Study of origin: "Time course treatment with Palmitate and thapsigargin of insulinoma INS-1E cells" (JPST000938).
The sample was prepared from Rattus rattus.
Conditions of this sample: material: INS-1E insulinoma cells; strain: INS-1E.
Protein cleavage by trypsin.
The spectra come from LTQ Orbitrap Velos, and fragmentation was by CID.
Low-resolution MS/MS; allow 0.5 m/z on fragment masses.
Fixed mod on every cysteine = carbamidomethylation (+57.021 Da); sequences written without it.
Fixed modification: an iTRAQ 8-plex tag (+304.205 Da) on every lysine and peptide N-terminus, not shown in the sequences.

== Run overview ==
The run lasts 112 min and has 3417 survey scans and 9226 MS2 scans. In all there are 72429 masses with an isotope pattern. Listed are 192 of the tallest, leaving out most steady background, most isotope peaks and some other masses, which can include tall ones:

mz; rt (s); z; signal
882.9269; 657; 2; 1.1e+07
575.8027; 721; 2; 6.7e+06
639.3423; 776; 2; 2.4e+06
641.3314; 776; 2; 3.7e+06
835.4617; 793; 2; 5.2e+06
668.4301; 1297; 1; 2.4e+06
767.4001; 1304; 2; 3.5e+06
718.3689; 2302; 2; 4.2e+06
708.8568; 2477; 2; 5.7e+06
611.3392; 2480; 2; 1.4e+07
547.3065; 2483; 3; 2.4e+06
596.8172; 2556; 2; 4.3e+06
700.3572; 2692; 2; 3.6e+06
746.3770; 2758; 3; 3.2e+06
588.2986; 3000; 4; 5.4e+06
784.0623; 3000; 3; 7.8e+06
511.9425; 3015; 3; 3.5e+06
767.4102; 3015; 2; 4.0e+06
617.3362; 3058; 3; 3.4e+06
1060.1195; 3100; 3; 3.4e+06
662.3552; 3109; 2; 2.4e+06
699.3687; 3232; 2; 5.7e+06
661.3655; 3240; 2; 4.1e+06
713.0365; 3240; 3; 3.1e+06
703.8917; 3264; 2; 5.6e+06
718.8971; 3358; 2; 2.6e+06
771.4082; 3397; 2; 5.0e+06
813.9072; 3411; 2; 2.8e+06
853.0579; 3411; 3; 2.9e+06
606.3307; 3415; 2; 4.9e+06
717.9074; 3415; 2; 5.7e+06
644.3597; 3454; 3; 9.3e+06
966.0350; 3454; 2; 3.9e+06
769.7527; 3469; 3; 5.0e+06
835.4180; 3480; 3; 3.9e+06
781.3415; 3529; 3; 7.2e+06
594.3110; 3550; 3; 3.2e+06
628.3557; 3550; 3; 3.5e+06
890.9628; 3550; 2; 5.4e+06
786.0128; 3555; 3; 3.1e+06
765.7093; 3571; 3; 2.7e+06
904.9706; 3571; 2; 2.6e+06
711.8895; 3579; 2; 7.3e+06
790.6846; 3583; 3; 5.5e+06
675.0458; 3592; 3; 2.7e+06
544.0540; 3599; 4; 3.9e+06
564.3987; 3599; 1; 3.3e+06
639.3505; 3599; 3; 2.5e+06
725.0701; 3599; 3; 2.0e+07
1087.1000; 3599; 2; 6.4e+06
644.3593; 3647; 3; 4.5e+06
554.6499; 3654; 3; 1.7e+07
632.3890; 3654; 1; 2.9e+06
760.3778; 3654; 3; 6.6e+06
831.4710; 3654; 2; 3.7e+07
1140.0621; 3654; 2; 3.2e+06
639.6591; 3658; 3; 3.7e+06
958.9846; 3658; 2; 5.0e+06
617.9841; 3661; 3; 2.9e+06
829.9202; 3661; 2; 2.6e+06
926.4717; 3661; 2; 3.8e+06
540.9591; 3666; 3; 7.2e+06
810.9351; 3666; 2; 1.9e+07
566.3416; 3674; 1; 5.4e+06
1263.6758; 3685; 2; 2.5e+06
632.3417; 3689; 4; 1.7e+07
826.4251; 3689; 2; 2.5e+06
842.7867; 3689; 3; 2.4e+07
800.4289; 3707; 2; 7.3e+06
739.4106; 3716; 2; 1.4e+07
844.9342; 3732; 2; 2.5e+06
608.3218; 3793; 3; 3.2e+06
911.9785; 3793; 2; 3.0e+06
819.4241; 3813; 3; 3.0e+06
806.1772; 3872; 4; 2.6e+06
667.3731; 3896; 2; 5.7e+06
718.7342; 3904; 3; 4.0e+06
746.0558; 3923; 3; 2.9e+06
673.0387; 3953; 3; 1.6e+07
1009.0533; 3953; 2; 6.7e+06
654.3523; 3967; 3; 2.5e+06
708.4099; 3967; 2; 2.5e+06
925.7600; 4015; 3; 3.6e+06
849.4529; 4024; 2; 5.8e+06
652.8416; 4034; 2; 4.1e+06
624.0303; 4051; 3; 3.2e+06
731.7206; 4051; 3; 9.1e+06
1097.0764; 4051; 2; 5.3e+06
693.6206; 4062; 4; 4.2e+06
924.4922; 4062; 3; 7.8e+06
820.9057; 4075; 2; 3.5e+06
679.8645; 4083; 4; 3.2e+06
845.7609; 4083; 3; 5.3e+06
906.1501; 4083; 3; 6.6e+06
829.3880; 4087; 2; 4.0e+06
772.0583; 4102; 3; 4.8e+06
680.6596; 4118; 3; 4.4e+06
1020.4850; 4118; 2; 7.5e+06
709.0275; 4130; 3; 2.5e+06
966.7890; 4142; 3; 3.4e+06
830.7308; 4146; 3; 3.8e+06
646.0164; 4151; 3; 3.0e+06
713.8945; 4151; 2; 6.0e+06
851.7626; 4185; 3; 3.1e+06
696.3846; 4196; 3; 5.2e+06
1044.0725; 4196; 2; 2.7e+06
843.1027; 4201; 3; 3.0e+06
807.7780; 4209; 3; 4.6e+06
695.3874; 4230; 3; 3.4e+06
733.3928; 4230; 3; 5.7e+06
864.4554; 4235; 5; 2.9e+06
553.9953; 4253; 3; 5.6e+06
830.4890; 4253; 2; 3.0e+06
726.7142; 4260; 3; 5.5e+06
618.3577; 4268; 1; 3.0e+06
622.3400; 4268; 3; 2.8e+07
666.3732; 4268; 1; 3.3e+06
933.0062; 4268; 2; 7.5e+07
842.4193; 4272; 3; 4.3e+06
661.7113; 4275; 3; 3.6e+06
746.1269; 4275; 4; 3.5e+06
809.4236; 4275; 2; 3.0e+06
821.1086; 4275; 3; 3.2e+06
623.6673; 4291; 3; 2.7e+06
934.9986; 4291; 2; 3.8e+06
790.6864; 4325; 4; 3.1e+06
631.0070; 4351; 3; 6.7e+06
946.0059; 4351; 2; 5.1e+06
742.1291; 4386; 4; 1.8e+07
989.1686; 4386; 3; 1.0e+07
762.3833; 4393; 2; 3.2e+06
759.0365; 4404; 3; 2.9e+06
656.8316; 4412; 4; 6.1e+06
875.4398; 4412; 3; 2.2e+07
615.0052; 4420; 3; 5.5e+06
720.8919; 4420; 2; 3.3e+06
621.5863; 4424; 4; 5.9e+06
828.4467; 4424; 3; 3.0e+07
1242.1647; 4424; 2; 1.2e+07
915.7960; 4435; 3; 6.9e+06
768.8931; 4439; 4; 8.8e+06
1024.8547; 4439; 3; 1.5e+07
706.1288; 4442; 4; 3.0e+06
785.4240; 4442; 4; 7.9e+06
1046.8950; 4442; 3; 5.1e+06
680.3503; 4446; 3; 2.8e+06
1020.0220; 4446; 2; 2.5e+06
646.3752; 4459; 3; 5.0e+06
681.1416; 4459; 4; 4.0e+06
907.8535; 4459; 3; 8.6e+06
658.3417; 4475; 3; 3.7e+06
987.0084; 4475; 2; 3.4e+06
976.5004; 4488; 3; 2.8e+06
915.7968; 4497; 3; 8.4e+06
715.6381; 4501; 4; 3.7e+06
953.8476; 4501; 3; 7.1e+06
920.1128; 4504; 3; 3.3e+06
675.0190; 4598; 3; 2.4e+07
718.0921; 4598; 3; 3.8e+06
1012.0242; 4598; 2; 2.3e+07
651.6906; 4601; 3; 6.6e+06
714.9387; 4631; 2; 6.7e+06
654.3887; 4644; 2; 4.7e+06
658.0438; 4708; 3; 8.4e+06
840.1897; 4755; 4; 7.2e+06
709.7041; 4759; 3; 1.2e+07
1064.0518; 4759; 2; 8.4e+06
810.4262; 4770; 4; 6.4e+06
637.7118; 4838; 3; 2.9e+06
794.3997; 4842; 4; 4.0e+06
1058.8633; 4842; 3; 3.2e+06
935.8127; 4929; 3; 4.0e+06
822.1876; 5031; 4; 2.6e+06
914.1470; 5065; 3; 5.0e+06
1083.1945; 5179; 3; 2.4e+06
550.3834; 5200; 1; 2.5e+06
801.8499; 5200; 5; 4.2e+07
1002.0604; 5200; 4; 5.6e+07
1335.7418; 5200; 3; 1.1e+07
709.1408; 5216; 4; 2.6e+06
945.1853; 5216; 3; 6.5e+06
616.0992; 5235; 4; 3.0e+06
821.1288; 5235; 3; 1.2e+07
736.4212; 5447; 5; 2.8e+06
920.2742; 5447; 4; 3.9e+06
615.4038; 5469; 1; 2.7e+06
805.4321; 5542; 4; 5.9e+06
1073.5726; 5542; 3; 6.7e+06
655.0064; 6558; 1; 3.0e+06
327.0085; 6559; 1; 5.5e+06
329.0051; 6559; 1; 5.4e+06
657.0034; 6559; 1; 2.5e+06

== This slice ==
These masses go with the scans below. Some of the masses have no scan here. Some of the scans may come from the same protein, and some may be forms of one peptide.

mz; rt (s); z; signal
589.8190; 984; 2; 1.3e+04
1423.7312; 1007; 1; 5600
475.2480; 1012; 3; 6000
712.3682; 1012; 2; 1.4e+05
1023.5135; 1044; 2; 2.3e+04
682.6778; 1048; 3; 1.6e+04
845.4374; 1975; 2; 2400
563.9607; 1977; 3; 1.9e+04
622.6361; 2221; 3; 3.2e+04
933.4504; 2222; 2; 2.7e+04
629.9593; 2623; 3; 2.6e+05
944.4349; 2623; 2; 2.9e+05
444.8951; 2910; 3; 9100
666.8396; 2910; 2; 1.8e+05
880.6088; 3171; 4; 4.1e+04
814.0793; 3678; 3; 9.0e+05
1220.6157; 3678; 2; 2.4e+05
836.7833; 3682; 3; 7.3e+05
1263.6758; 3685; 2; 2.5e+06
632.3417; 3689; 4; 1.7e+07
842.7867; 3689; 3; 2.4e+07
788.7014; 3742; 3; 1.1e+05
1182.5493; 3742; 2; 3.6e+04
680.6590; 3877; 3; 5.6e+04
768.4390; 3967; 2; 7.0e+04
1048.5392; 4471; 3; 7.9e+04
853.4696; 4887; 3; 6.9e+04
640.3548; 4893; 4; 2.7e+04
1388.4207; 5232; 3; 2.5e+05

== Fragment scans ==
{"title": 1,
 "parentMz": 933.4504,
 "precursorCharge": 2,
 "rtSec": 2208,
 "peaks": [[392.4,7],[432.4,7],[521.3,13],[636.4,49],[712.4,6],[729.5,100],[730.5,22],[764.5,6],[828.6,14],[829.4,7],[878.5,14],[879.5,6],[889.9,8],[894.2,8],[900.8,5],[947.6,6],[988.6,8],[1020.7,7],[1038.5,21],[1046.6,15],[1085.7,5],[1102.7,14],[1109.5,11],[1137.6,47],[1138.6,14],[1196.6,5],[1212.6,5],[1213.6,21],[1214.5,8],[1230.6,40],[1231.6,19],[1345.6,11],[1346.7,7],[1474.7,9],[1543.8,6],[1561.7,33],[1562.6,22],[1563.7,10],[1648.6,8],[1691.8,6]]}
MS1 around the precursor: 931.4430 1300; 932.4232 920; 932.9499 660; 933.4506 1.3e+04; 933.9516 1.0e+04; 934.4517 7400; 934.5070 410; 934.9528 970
Fragment ions:
mz,ion
432.4,y3 +QER
729.5,y6 +PSL
828.6,y7 +V
988.6,y8 +C
1102.7,y9 +N
1230.6,y10 +Q
1345.6,y11 +D
1474.7,y12 +E
392.4,b1 +S
521.3,b2 +E
636.4,b3 +D
764.5,b4 +Q
878.5,b5 +N
1038.5,b6 +C
1137.6,b7 +V
1691.8,b12
712.4,y6-17
1085.7,y9-17
1212.6,y10-18
1213.6,y10-17
1109.5,a7
730.5,y6 13C
829.4,y7 13C
879.5,b5 13C
1138.6,b7 13C
1214.5,y10-17 13C
1231.6,y10 13C
1346.7,y11 13C
Proposed sequence: SEDQNCVPSLQER (99%)

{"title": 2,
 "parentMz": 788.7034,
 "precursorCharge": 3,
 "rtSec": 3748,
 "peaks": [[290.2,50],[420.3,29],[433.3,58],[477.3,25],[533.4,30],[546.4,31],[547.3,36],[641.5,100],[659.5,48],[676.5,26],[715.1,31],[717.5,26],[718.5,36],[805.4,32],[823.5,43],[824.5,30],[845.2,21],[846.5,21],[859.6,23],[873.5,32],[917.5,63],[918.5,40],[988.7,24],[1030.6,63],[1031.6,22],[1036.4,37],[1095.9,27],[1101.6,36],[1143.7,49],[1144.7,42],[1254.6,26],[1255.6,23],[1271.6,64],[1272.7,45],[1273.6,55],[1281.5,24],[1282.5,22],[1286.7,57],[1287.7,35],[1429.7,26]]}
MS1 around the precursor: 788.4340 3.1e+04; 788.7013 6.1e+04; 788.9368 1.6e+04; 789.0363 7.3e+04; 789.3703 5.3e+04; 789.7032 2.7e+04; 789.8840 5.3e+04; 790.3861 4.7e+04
Fragment ions:
mz,ion
547.3,y5
676.5,y6 +E
823.5,y7 +M[Oxidation]
420.3,b1 +D
533.4,b2 +I
718.5,b4 +GQ
1281.5,b8
641.5,b8^2
715.1,b9^2 +F
845.2,b11^2 +IM[Oxidation]
988.7,b14^2 +EGT
1095.9,b16^2 +LT
1282.5,b8 13C
Proposed sequence: DIGQCCNEFIM[Oxidation]EGTLTR (90%)

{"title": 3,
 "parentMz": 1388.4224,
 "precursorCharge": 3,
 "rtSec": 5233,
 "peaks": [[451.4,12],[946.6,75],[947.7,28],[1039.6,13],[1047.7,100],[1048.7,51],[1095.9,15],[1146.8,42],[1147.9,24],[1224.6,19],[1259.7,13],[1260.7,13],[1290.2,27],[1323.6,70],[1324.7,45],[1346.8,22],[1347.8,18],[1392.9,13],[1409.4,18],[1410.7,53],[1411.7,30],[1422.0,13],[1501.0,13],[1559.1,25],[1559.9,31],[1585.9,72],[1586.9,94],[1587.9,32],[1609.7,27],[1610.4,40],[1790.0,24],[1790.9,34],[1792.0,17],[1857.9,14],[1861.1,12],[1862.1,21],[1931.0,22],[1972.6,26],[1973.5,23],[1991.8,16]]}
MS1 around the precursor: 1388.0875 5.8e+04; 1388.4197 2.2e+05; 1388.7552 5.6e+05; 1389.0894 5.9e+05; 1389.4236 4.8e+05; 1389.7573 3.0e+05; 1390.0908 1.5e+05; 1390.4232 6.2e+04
Fragment ions:
mz,ion
451.4,y1 +K
946.6,y6
1047.7,y7 +T
1146.8,y8 +V
1259.7,y9 +L
1346.8,y10 +S
1585.9,y13 +PAA
1790.0,y15 +GM[Oxidation]
1861.1,y16 +A
1039.6,b7
1224.6,b9 +GQ
1323.6,b10 +V
1410.7,b11 +S
1095.9,b20^2
1409.4,b27^2
1559.1,b30^2 +SLV
1609.7,b31^2 +T
947.7,y6 13C
1048.7,y7 13C
1147.9,y8 13C
1260.7,y9 13C
1324.7,b10 13C
1347.8,y10 13C
1411.7,b11 13C
Proposed sequence: ASFANEDGQVSPGSLLLAGAIAGM[Oxidation]PAASLVTPADVIK (90%)

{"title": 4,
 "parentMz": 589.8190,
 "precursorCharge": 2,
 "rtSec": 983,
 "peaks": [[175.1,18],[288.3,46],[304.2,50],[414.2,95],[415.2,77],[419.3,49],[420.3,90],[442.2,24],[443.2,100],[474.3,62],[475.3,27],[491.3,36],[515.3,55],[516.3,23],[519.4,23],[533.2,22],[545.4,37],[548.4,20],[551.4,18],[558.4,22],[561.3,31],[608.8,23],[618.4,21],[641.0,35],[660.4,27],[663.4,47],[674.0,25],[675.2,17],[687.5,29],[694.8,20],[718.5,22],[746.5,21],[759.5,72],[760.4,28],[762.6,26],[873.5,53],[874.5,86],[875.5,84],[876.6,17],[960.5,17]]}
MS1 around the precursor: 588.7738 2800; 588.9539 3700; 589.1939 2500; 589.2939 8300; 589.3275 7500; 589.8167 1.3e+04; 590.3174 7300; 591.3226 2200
Fragment ions: nothing assigned
Proposed sequence: no reliable match

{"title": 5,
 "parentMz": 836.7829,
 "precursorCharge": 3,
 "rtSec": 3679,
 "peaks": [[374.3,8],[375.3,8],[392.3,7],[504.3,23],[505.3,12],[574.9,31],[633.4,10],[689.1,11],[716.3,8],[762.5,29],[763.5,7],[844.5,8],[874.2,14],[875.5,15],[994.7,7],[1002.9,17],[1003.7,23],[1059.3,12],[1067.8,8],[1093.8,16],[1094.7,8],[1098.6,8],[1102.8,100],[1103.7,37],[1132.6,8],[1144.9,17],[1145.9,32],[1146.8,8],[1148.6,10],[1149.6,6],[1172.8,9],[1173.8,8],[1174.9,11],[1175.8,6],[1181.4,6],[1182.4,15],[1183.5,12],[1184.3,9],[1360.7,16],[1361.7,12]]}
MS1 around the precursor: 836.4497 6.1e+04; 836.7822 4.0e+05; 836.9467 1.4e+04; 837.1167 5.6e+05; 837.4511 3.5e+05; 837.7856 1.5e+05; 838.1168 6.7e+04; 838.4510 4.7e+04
Fragment ions:
mz,ion
375.3,y3 +SLR
504.3,y4 +E
716.3,y6 +D[Dehydrated]D
1148.6,y7 +K
574.9,y7^2
689.1,y9^2 +LD
874.2,y12^2 +IQE
1059.3,y15^2 +IQE
392.3,b1 +S
633.4,b3 +IQ
762.5,b4 +E
875.5,b5 +I
1132.6,b7 +QE
1360.7,b9 +LD
1067.8,b13^2
1002.9,y14^2 or b12^2
763.5,b4 13C
1149.6,y7 13C
1361.7,b9 13C
Proposed sequence: SIQEIQELDKD[Dehydrated]DESLR (45%); alternatively SIQEIQELDKDD[Dehydrated]ESLR (45%)
The site of the modification is ambiguous.

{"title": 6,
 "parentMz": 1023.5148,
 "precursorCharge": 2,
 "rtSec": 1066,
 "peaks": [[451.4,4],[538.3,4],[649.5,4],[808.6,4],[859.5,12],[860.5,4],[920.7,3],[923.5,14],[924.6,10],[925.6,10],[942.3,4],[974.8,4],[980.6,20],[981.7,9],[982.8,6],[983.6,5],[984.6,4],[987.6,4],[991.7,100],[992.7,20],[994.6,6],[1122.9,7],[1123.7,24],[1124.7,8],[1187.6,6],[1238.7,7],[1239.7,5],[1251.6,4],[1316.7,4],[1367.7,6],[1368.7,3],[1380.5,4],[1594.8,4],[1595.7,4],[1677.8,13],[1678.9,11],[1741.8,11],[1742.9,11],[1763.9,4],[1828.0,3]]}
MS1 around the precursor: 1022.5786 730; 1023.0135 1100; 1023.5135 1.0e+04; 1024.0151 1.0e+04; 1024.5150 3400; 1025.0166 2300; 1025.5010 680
Fragment ions:
mz,ion
451.4,y1 +K
1123.7,y7
1238.7,y8 +D
1367.7,y9 +E
1594.8,y11 +NI
808.6,b4
923.5,b5 +D
994.6,b6 +A
1122.9,b7 +Q
1251.6,b8 +E
1380.5,b9 +E
1595.7,b11 +QS
649.5,y3-17
1124.7,y7 13C
1239.7,y8 13C
1368.7,y9 13C
Proposed sequence: M[Oxidation]NIEDAQEEQSK (99%)

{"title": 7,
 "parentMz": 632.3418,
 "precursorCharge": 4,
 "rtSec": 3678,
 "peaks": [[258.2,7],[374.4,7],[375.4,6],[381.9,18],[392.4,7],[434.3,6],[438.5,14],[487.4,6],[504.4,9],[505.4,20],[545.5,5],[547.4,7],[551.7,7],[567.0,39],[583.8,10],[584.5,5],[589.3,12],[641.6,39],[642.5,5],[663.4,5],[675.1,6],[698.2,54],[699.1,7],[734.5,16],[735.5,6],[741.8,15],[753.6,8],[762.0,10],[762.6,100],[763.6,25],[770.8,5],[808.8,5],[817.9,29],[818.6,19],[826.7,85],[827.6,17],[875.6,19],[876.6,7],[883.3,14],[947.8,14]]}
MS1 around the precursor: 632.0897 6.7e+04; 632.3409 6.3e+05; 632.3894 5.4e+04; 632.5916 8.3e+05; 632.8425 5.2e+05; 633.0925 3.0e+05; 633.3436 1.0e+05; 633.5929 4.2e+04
Fragment ions:
mz,ion
504.4,y4
641.6,y8^2
698.2,y9^2 +L
762.6,y10^2 +E
826.7,y11^2 +Q
883.3,y12^2 +I
589.3,y12^3
947.8,y13^2 +E
392.4,b1 +S
505.4,b2 +I
381.9,b4^2 +QE
875.6,b5 +I
438.5,b5^2
567.0,b7^2 +QE
753.6,y10-18^2
734.5,y6 or a4
876.6,b5 13C
Proposed sequence: SIQEIQELDKDDESLR (99%)

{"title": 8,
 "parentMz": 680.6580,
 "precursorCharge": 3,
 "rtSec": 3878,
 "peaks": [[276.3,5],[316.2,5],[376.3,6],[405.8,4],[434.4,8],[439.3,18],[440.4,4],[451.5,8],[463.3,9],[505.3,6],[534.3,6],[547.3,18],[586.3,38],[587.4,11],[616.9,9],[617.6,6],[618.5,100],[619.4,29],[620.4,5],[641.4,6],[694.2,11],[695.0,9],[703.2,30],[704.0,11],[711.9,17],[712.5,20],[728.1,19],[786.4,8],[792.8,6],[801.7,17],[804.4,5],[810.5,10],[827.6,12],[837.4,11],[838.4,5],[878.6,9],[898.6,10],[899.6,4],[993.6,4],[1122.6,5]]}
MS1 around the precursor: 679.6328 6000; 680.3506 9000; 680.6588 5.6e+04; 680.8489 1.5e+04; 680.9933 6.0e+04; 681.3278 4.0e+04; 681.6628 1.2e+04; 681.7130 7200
Fragment ions:
mz,ion
276.3,y2 +TR
439.3,y3 +Y
586.3,y4 +F
804.4,y5 +W[Dioxidation]
711.9,y10^2
434.4,b1 +E
547.3,b2 +L
618.5,b3 +A
878.6,b5 +PY
993.6,b6 +D
1122.6,b7 +E
728.1,b9^2 +NW[Dioxidation]
801.7,b10^2 +F
786.4,y5-18
440.4,y3 13C
587.4,y4 13C
619.4,b3 13C
Proposed sequence: ELAPYDENW[Dioxidation]FYTR (90%)

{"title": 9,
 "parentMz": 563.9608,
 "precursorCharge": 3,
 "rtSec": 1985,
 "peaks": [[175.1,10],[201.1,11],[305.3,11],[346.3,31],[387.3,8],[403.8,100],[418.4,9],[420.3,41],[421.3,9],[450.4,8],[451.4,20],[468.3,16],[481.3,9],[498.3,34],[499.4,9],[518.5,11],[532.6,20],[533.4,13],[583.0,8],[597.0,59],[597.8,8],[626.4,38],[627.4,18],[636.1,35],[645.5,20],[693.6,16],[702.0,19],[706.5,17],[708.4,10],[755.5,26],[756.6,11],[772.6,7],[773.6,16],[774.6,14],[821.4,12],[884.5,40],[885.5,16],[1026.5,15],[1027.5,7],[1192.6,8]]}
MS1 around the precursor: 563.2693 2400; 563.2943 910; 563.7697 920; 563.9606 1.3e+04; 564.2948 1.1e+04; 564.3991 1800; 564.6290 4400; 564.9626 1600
Fragment ions:
mz,ion
175.1,y1 +R
201.1,y3^2 +LL
498.3,y4 +P
626.4,y6 +GA
755.5,y7 +E
884.5,y8 +E
636.1,y11^2 +RDD
420.3,b1 +D
346.3,b3^2 +RD
403.8,b4^2 +D
468.3,b5^2 +E
532.6,b6^2 +E
1192.6,b8 +GA
597.0,b8^2
645.5,b9^2 +P
702.0,b10^2 +L
481.3,y4-17
421.3,b1 13C
499.4,y4 13C
627.4,y6 13C
756.6,y7 13C
885.5,y8 13C
Proposed sequence: DRDDEEGAPLLR (99%)

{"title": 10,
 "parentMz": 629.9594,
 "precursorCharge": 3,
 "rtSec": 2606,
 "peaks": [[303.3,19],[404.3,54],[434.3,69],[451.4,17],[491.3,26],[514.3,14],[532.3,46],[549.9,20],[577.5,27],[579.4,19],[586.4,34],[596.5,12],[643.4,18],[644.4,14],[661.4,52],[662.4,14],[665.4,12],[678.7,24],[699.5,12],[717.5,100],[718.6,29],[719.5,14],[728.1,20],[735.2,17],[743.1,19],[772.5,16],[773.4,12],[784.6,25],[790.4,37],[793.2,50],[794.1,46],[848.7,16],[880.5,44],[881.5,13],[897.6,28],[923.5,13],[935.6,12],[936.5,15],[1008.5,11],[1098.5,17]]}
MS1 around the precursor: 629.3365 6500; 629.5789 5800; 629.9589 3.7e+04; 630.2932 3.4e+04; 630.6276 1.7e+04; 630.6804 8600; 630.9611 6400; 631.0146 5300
Fragment ions:
mz,ion
303.3,y2 +QR
404.3,y3 +T
532.3,y4 +Q
661.4,y5 +E
790.4,y6 +E
1008.5,y7 +W[Dioxidation]
586.4,y8^2 +Y
728.1,y11^2 +GPE
434.3,b1 +E
491.3,b2 +G
717.5,b4 +PE
880.5,b5 +Y
1098.5,b6 +W[Dioxidation]
549.9,b6^2
743.1,b9^2 +EEQ
793.2,b10^2 +T
514.3,y4-18
643.4,y5-18
772.5,y6-18
577.5,y8-18^2
784.6,b10-18^2
848.7,b11-18^2
699.5,y10^2 or b4-18
662.4,y5 13C
718.6,b4 13C
881.5,b5 13C
Proposed sequence: EGPEYW[Dioxidation]EEQTQR (90%)

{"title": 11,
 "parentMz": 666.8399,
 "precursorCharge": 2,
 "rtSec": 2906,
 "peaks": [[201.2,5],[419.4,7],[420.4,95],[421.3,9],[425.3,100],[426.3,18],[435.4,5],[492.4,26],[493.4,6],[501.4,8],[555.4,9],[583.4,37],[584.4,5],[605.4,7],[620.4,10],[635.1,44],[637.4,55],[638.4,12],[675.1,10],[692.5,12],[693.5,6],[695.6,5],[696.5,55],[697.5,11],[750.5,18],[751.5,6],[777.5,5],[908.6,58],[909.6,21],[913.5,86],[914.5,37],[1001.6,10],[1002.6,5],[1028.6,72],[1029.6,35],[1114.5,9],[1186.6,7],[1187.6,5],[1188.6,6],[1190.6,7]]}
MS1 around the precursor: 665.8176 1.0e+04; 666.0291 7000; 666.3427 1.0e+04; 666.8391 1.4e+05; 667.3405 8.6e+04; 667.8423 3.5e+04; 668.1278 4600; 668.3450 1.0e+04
Fragment ions:
mz,ion
425.3,y3 +SYR
637.4,y5 +PD
750.5,y6 +I
913.5,y7 +Y
420.4,b1 +D
583.4,b2 +Y
696.5,b3 +I
908.6,b5 +PD
620.4,y5-17
555.4,a2
421.3,b1 13C
426.3,y3 13C
584.4,b2 13C
638.4,y5 13C
697.5,b3 13C
751.5,y6 13C
909.6,b5 13C
914.5,y7 13C
Proposed sequence: DYIPDSYR (98%)

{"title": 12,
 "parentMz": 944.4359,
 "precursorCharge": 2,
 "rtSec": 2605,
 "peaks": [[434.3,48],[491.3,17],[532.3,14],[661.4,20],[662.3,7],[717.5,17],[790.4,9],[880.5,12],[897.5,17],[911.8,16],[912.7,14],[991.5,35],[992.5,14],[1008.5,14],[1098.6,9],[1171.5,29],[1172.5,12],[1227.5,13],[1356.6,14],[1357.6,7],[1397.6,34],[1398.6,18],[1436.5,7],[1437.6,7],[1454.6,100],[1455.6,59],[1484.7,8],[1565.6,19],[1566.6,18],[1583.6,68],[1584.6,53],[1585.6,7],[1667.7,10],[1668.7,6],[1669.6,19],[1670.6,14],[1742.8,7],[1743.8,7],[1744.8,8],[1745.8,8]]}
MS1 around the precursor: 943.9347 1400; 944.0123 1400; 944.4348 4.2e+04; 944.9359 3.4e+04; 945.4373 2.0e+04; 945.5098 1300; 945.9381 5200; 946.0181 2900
Same neutral mass as scan 10, at another charge and at about the same time. Shared peaks include scan 10's b2, b4, b5, b6, y4, y5, y6 and y7.
Fragment ions:
mz,ion
532.3,y4
661.4,y5 +E
790.4,y6 +E
1008.5,y7 +W[Dioxidation]
1171.5,y8 +Y
1397.6,y10 +PE
1454.6,y11 +G
434.3,b1 +E
491.3,b2 +G
717.5,b4 +PE
880.5,b5 +Y
1098.6,b6 +W[Dioxidation]
1227.5,b7 +E
1356.6,b8 +E
1484.7,b9 +Q
991.5,y7-17
1436.5,y11-18
1437.6,y11-17
662.3,y5 13C
992.5,y7-17 13C
1172.5,y8 13C
1357.6,b8 13C
1398.6,y10 13C
1455.6,y11 13C
Proposed sequence: EGPEYW[Dioxidation]EEQTQR (90%)

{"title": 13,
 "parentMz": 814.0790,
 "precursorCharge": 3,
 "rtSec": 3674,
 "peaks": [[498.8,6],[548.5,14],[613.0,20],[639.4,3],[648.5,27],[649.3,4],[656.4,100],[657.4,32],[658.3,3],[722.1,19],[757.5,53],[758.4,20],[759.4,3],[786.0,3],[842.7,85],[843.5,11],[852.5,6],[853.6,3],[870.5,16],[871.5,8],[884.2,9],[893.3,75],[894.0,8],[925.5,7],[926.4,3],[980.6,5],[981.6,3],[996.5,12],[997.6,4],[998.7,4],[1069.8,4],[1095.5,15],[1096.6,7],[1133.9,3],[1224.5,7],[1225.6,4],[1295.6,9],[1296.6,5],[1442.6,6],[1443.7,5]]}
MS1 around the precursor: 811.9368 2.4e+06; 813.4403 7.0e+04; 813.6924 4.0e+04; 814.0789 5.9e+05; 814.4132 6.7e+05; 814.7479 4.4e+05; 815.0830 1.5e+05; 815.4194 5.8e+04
Fragment ions:
mz,ion
656.4,y5
757.5,y6 +T
870.5,y7 +L
998.7,y8 +Q
925.5,b6
996.5,b7 +A
498.8,b7^2
1095.5,b8 +V
548.5,b8^2
1224.5,b9 +E
613.0,b9^2
1295.6,b10 +A
648.5,b10^2
1442.6,b11 +F
722.1,b11^2
786.0,b12^2 +Q
842.7,b13^2 +L
893.3,b14^2 +T
1069.8,b17^2 +PQQ
1133.9,b18^2 +Q
852.5,y7-18
980.6,y8-18
884.2,b14-18^2
657.4,y5 13C
871.5,y7 13C
926.4,b6 13C
981.6,y8-18 13C
997.6,b7 13C
1096.6,b8 13C
1225.6,b9 13C
1296.6,b10 13C
1443.7,b11 13C
Proposed sequence: TSDSTEAVEAFQLTPQQQR (99%)

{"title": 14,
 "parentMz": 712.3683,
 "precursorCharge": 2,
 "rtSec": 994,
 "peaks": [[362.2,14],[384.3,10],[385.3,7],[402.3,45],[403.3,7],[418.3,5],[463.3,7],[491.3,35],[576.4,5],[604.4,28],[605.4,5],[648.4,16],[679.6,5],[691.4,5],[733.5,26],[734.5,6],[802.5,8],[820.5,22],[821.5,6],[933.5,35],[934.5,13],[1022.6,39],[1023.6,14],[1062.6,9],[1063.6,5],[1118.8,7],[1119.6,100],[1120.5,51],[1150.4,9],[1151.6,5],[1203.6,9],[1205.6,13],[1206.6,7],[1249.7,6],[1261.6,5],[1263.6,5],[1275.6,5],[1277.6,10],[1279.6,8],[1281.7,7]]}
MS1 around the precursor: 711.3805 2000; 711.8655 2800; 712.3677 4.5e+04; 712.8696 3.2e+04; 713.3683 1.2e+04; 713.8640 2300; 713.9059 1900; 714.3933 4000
Fragment ions:
mz,ion
402.3,y3 +QVR
691.4,y6 +SSD
933.5,y8 +LE
1062.6,y9 +E
362.2,b1 +G
491.3,b2 +E
733.5,b4 +LE
1022.6,b7 +SSD
1249.7,b9 +QV
384.3,y3-18
802.5,b5-18
463.3,a2
576.4,a3
604.4,y5 or b3
820.5,y7 or b5
403.3,y3 13C
734.5,b4 13C
934.5,y8 13C
1023.6,b7 13C
1063.6,y9 13C
Proposed sequence: GELESSDQVR (99%)

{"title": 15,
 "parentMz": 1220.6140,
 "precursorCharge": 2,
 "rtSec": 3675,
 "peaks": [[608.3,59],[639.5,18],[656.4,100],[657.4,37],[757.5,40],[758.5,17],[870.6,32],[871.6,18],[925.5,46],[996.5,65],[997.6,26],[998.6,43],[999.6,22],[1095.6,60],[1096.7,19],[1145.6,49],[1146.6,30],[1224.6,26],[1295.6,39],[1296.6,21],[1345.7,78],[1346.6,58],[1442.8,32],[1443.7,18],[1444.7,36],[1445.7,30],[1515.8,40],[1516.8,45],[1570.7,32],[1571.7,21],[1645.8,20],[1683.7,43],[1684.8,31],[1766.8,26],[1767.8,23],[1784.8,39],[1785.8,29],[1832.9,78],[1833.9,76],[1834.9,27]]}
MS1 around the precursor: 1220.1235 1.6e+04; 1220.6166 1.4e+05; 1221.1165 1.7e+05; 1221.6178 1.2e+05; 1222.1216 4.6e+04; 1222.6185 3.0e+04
Same neutral mass as scan 13, in a different charge state and at about the same time. Recurring here: that scan's b8, b9, b10, b11, y5, y6, y7 and y8.
Fragment ions:
mz,ion
656.4,y5
757.5,y6 +T
870.6,y7 +L
998.6,y8 +Q
1145.6,y9 +F
1345.7,y11 +EA
1444.7,y12 +V
1515.8,y13 +A
1832.9,y16 +STE
608.3,b3 +TSD
925.5,b6 +STE
996.5,b7 +A
1095.6,b8 +V
1224.6,b9 +E
1295.6,b10 +A
1442.8,b11 +F
1570.7,b12 +Q
1683.7,b13 +L
1784.8,b14 +T
1766.8,b14-18
657.4,y5 13C
758.5,y6 13C
871.6,y7 13C
997.6,b7 13C
999.6,y8 13C
1096.7,b8 13C
1146.6,y9 13C
1296.6,b10 13C
1346.6,y11 13C
1443.7,b11 13C
1445.7,y12 13C
1516.8,y13 13C
1571.7,b12 13C
1684.8,b13 13C
1767.8,b14-18 13C
1785.8,b14 13C
1833.9,y16 13C
Proposed sequence: TSDSTEAVEAFQLTPQQQR (99%)

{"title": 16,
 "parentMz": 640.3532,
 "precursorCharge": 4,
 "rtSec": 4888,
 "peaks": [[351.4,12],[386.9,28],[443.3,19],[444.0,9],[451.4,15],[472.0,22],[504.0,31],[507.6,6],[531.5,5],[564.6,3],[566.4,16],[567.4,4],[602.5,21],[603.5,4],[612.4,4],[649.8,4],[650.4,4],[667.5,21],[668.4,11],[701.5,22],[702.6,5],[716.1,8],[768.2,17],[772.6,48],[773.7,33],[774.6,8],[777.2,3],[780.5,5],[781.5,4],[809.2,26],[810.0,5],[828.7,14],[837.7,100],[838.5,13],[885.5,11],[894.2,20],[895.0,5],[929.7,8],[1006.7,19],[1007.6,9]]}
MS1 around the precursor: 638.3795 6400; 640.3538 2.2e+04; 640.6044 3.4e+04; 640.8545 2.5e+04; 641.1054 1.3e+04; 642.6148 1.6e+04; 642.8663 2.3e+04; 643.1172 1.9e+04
Fragment ions:
mz,ion
451.4,y1 +K
566.4,y2 +D
667.5,y3 +T
780.5,y4 +L
1006.7,y6 +PE
504.0,y6^2
716.1,y9^2 +CTY
809.2,y11^2 +AD
837.7,y12^2 +G
894.2,y13^2 +I
929.7,y14^2 +A
531.5,b2 +LL
602.5,b3 +A
701.5,b4 +V
351.4,b4^2
772.6,b5 +A
386.9,b5^2
777.2,b12^2
650.4,y3-17
828.7,y12-18^2
768.2,b12-18^2
567.4,y2 13C
603.5,b3 13C
668.4,y3 13C
702.6,b4 13C
1007.6,y6 13C
Proposed sequence: LLAVAIGADCTYPELTDK (99%)

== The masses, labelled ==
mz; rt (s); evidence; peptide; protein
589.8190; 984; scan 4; no label; -
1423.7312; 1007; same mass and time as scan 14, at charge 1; GELESSDQVR; Rrbp1
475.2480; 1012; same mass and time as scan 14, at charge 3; GELESSDQVR; Rrbp1
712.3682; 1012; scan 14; GELESSDQVR; Rrbp1
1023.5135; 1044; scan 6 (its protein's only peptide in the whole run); M[Oxidation]NIEDAQEEQSK; Nop14 (rests on one peptide)
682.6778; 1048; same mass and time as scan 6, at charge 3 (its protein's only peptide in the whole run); M[Oxidation]NIEDAQEEQSK; Nop14 (rests on one peptide)
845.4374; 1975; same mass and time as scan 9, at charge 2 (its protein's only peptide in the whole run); DRDDEEGAPLLR; Clcn7 (rests on one peptide)
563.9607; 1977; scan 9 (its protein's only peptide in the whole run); DRDDEEGAPLLR; Clcn7 (rests on one peptide)
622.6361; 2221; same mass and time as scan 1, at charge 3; SEDQNCVPSLQER; Prrc2b
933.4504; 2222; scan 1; SEDQNCVPSLQER; Prrc2b
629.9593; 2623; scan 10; EGPEYW[Dioxidation]EEQTQR; RT1.Ag
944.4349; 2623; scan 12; EGPEYW[Dioxidation]EEQTQR; RT1.Ag
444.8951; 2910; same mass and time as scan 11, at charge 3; DYIPDSYR; Prrc2b
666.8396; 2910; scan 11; DYIPDSYR; Prrc2b
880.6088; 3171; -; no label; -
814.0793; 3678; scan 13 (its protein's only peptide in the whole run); TSDSTEAVEAFQLTPQQQR; Uhrf2 (rests on one peptide)
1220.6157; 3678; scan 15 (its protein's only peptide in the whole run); TSDSTEAVEAFQLTPQQQR; Uhrf2 (rests on one peptide)
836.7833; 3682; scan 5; SIQEIQELDKD[Dehydrated]DESLR (site uncertain); Arhgdia
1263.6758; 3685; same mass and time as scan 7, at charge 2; SIQEIQELDKDDESLR; Arhgdia
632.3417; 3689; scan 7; SIQEIQELDKDDESLR; Arhgdia
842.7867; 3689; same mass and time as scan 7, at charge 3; SIQEIQELDKDDESLR; Arhgdia
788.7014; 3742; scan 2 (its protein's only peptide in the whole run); DIGQCCNEFIM[Oxidation]EGTLTR; Sos1 (rests on one peptide)
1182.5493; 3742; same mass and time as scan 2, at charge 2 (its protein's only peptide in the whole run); DIGQCCNEFIM[Oxidation]EGTLTR; Sos1 (rests on one peptide)
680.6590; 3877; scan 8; ELAPYDENW[Dioxidation]FYTR; Rps19
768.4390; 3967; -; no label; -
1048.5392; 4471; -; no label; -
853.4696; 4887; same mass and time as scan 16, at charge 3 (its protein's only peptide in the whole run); LLAVAIGADCTYPELTDK; Dis3 (rests on one peptide)
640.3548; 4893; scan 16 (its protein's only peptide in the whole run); LLAVAIGADCTYPELTDK; Dis3 (rests on one peptide)
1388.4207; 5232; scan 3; ASFANEDGQVSPGSLLLAGAIAGM[Oxidation]PAASLVTPADVIK; Slc25a13

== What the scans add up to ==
- Scans 1 and 11: 2 peptides of Proline-rich coiled-coil 2B (Prrc2b, D3ZZ51, Rattus norvegicus). These scans cover residues 746-758 and 1274-1281 of its 2240 residues.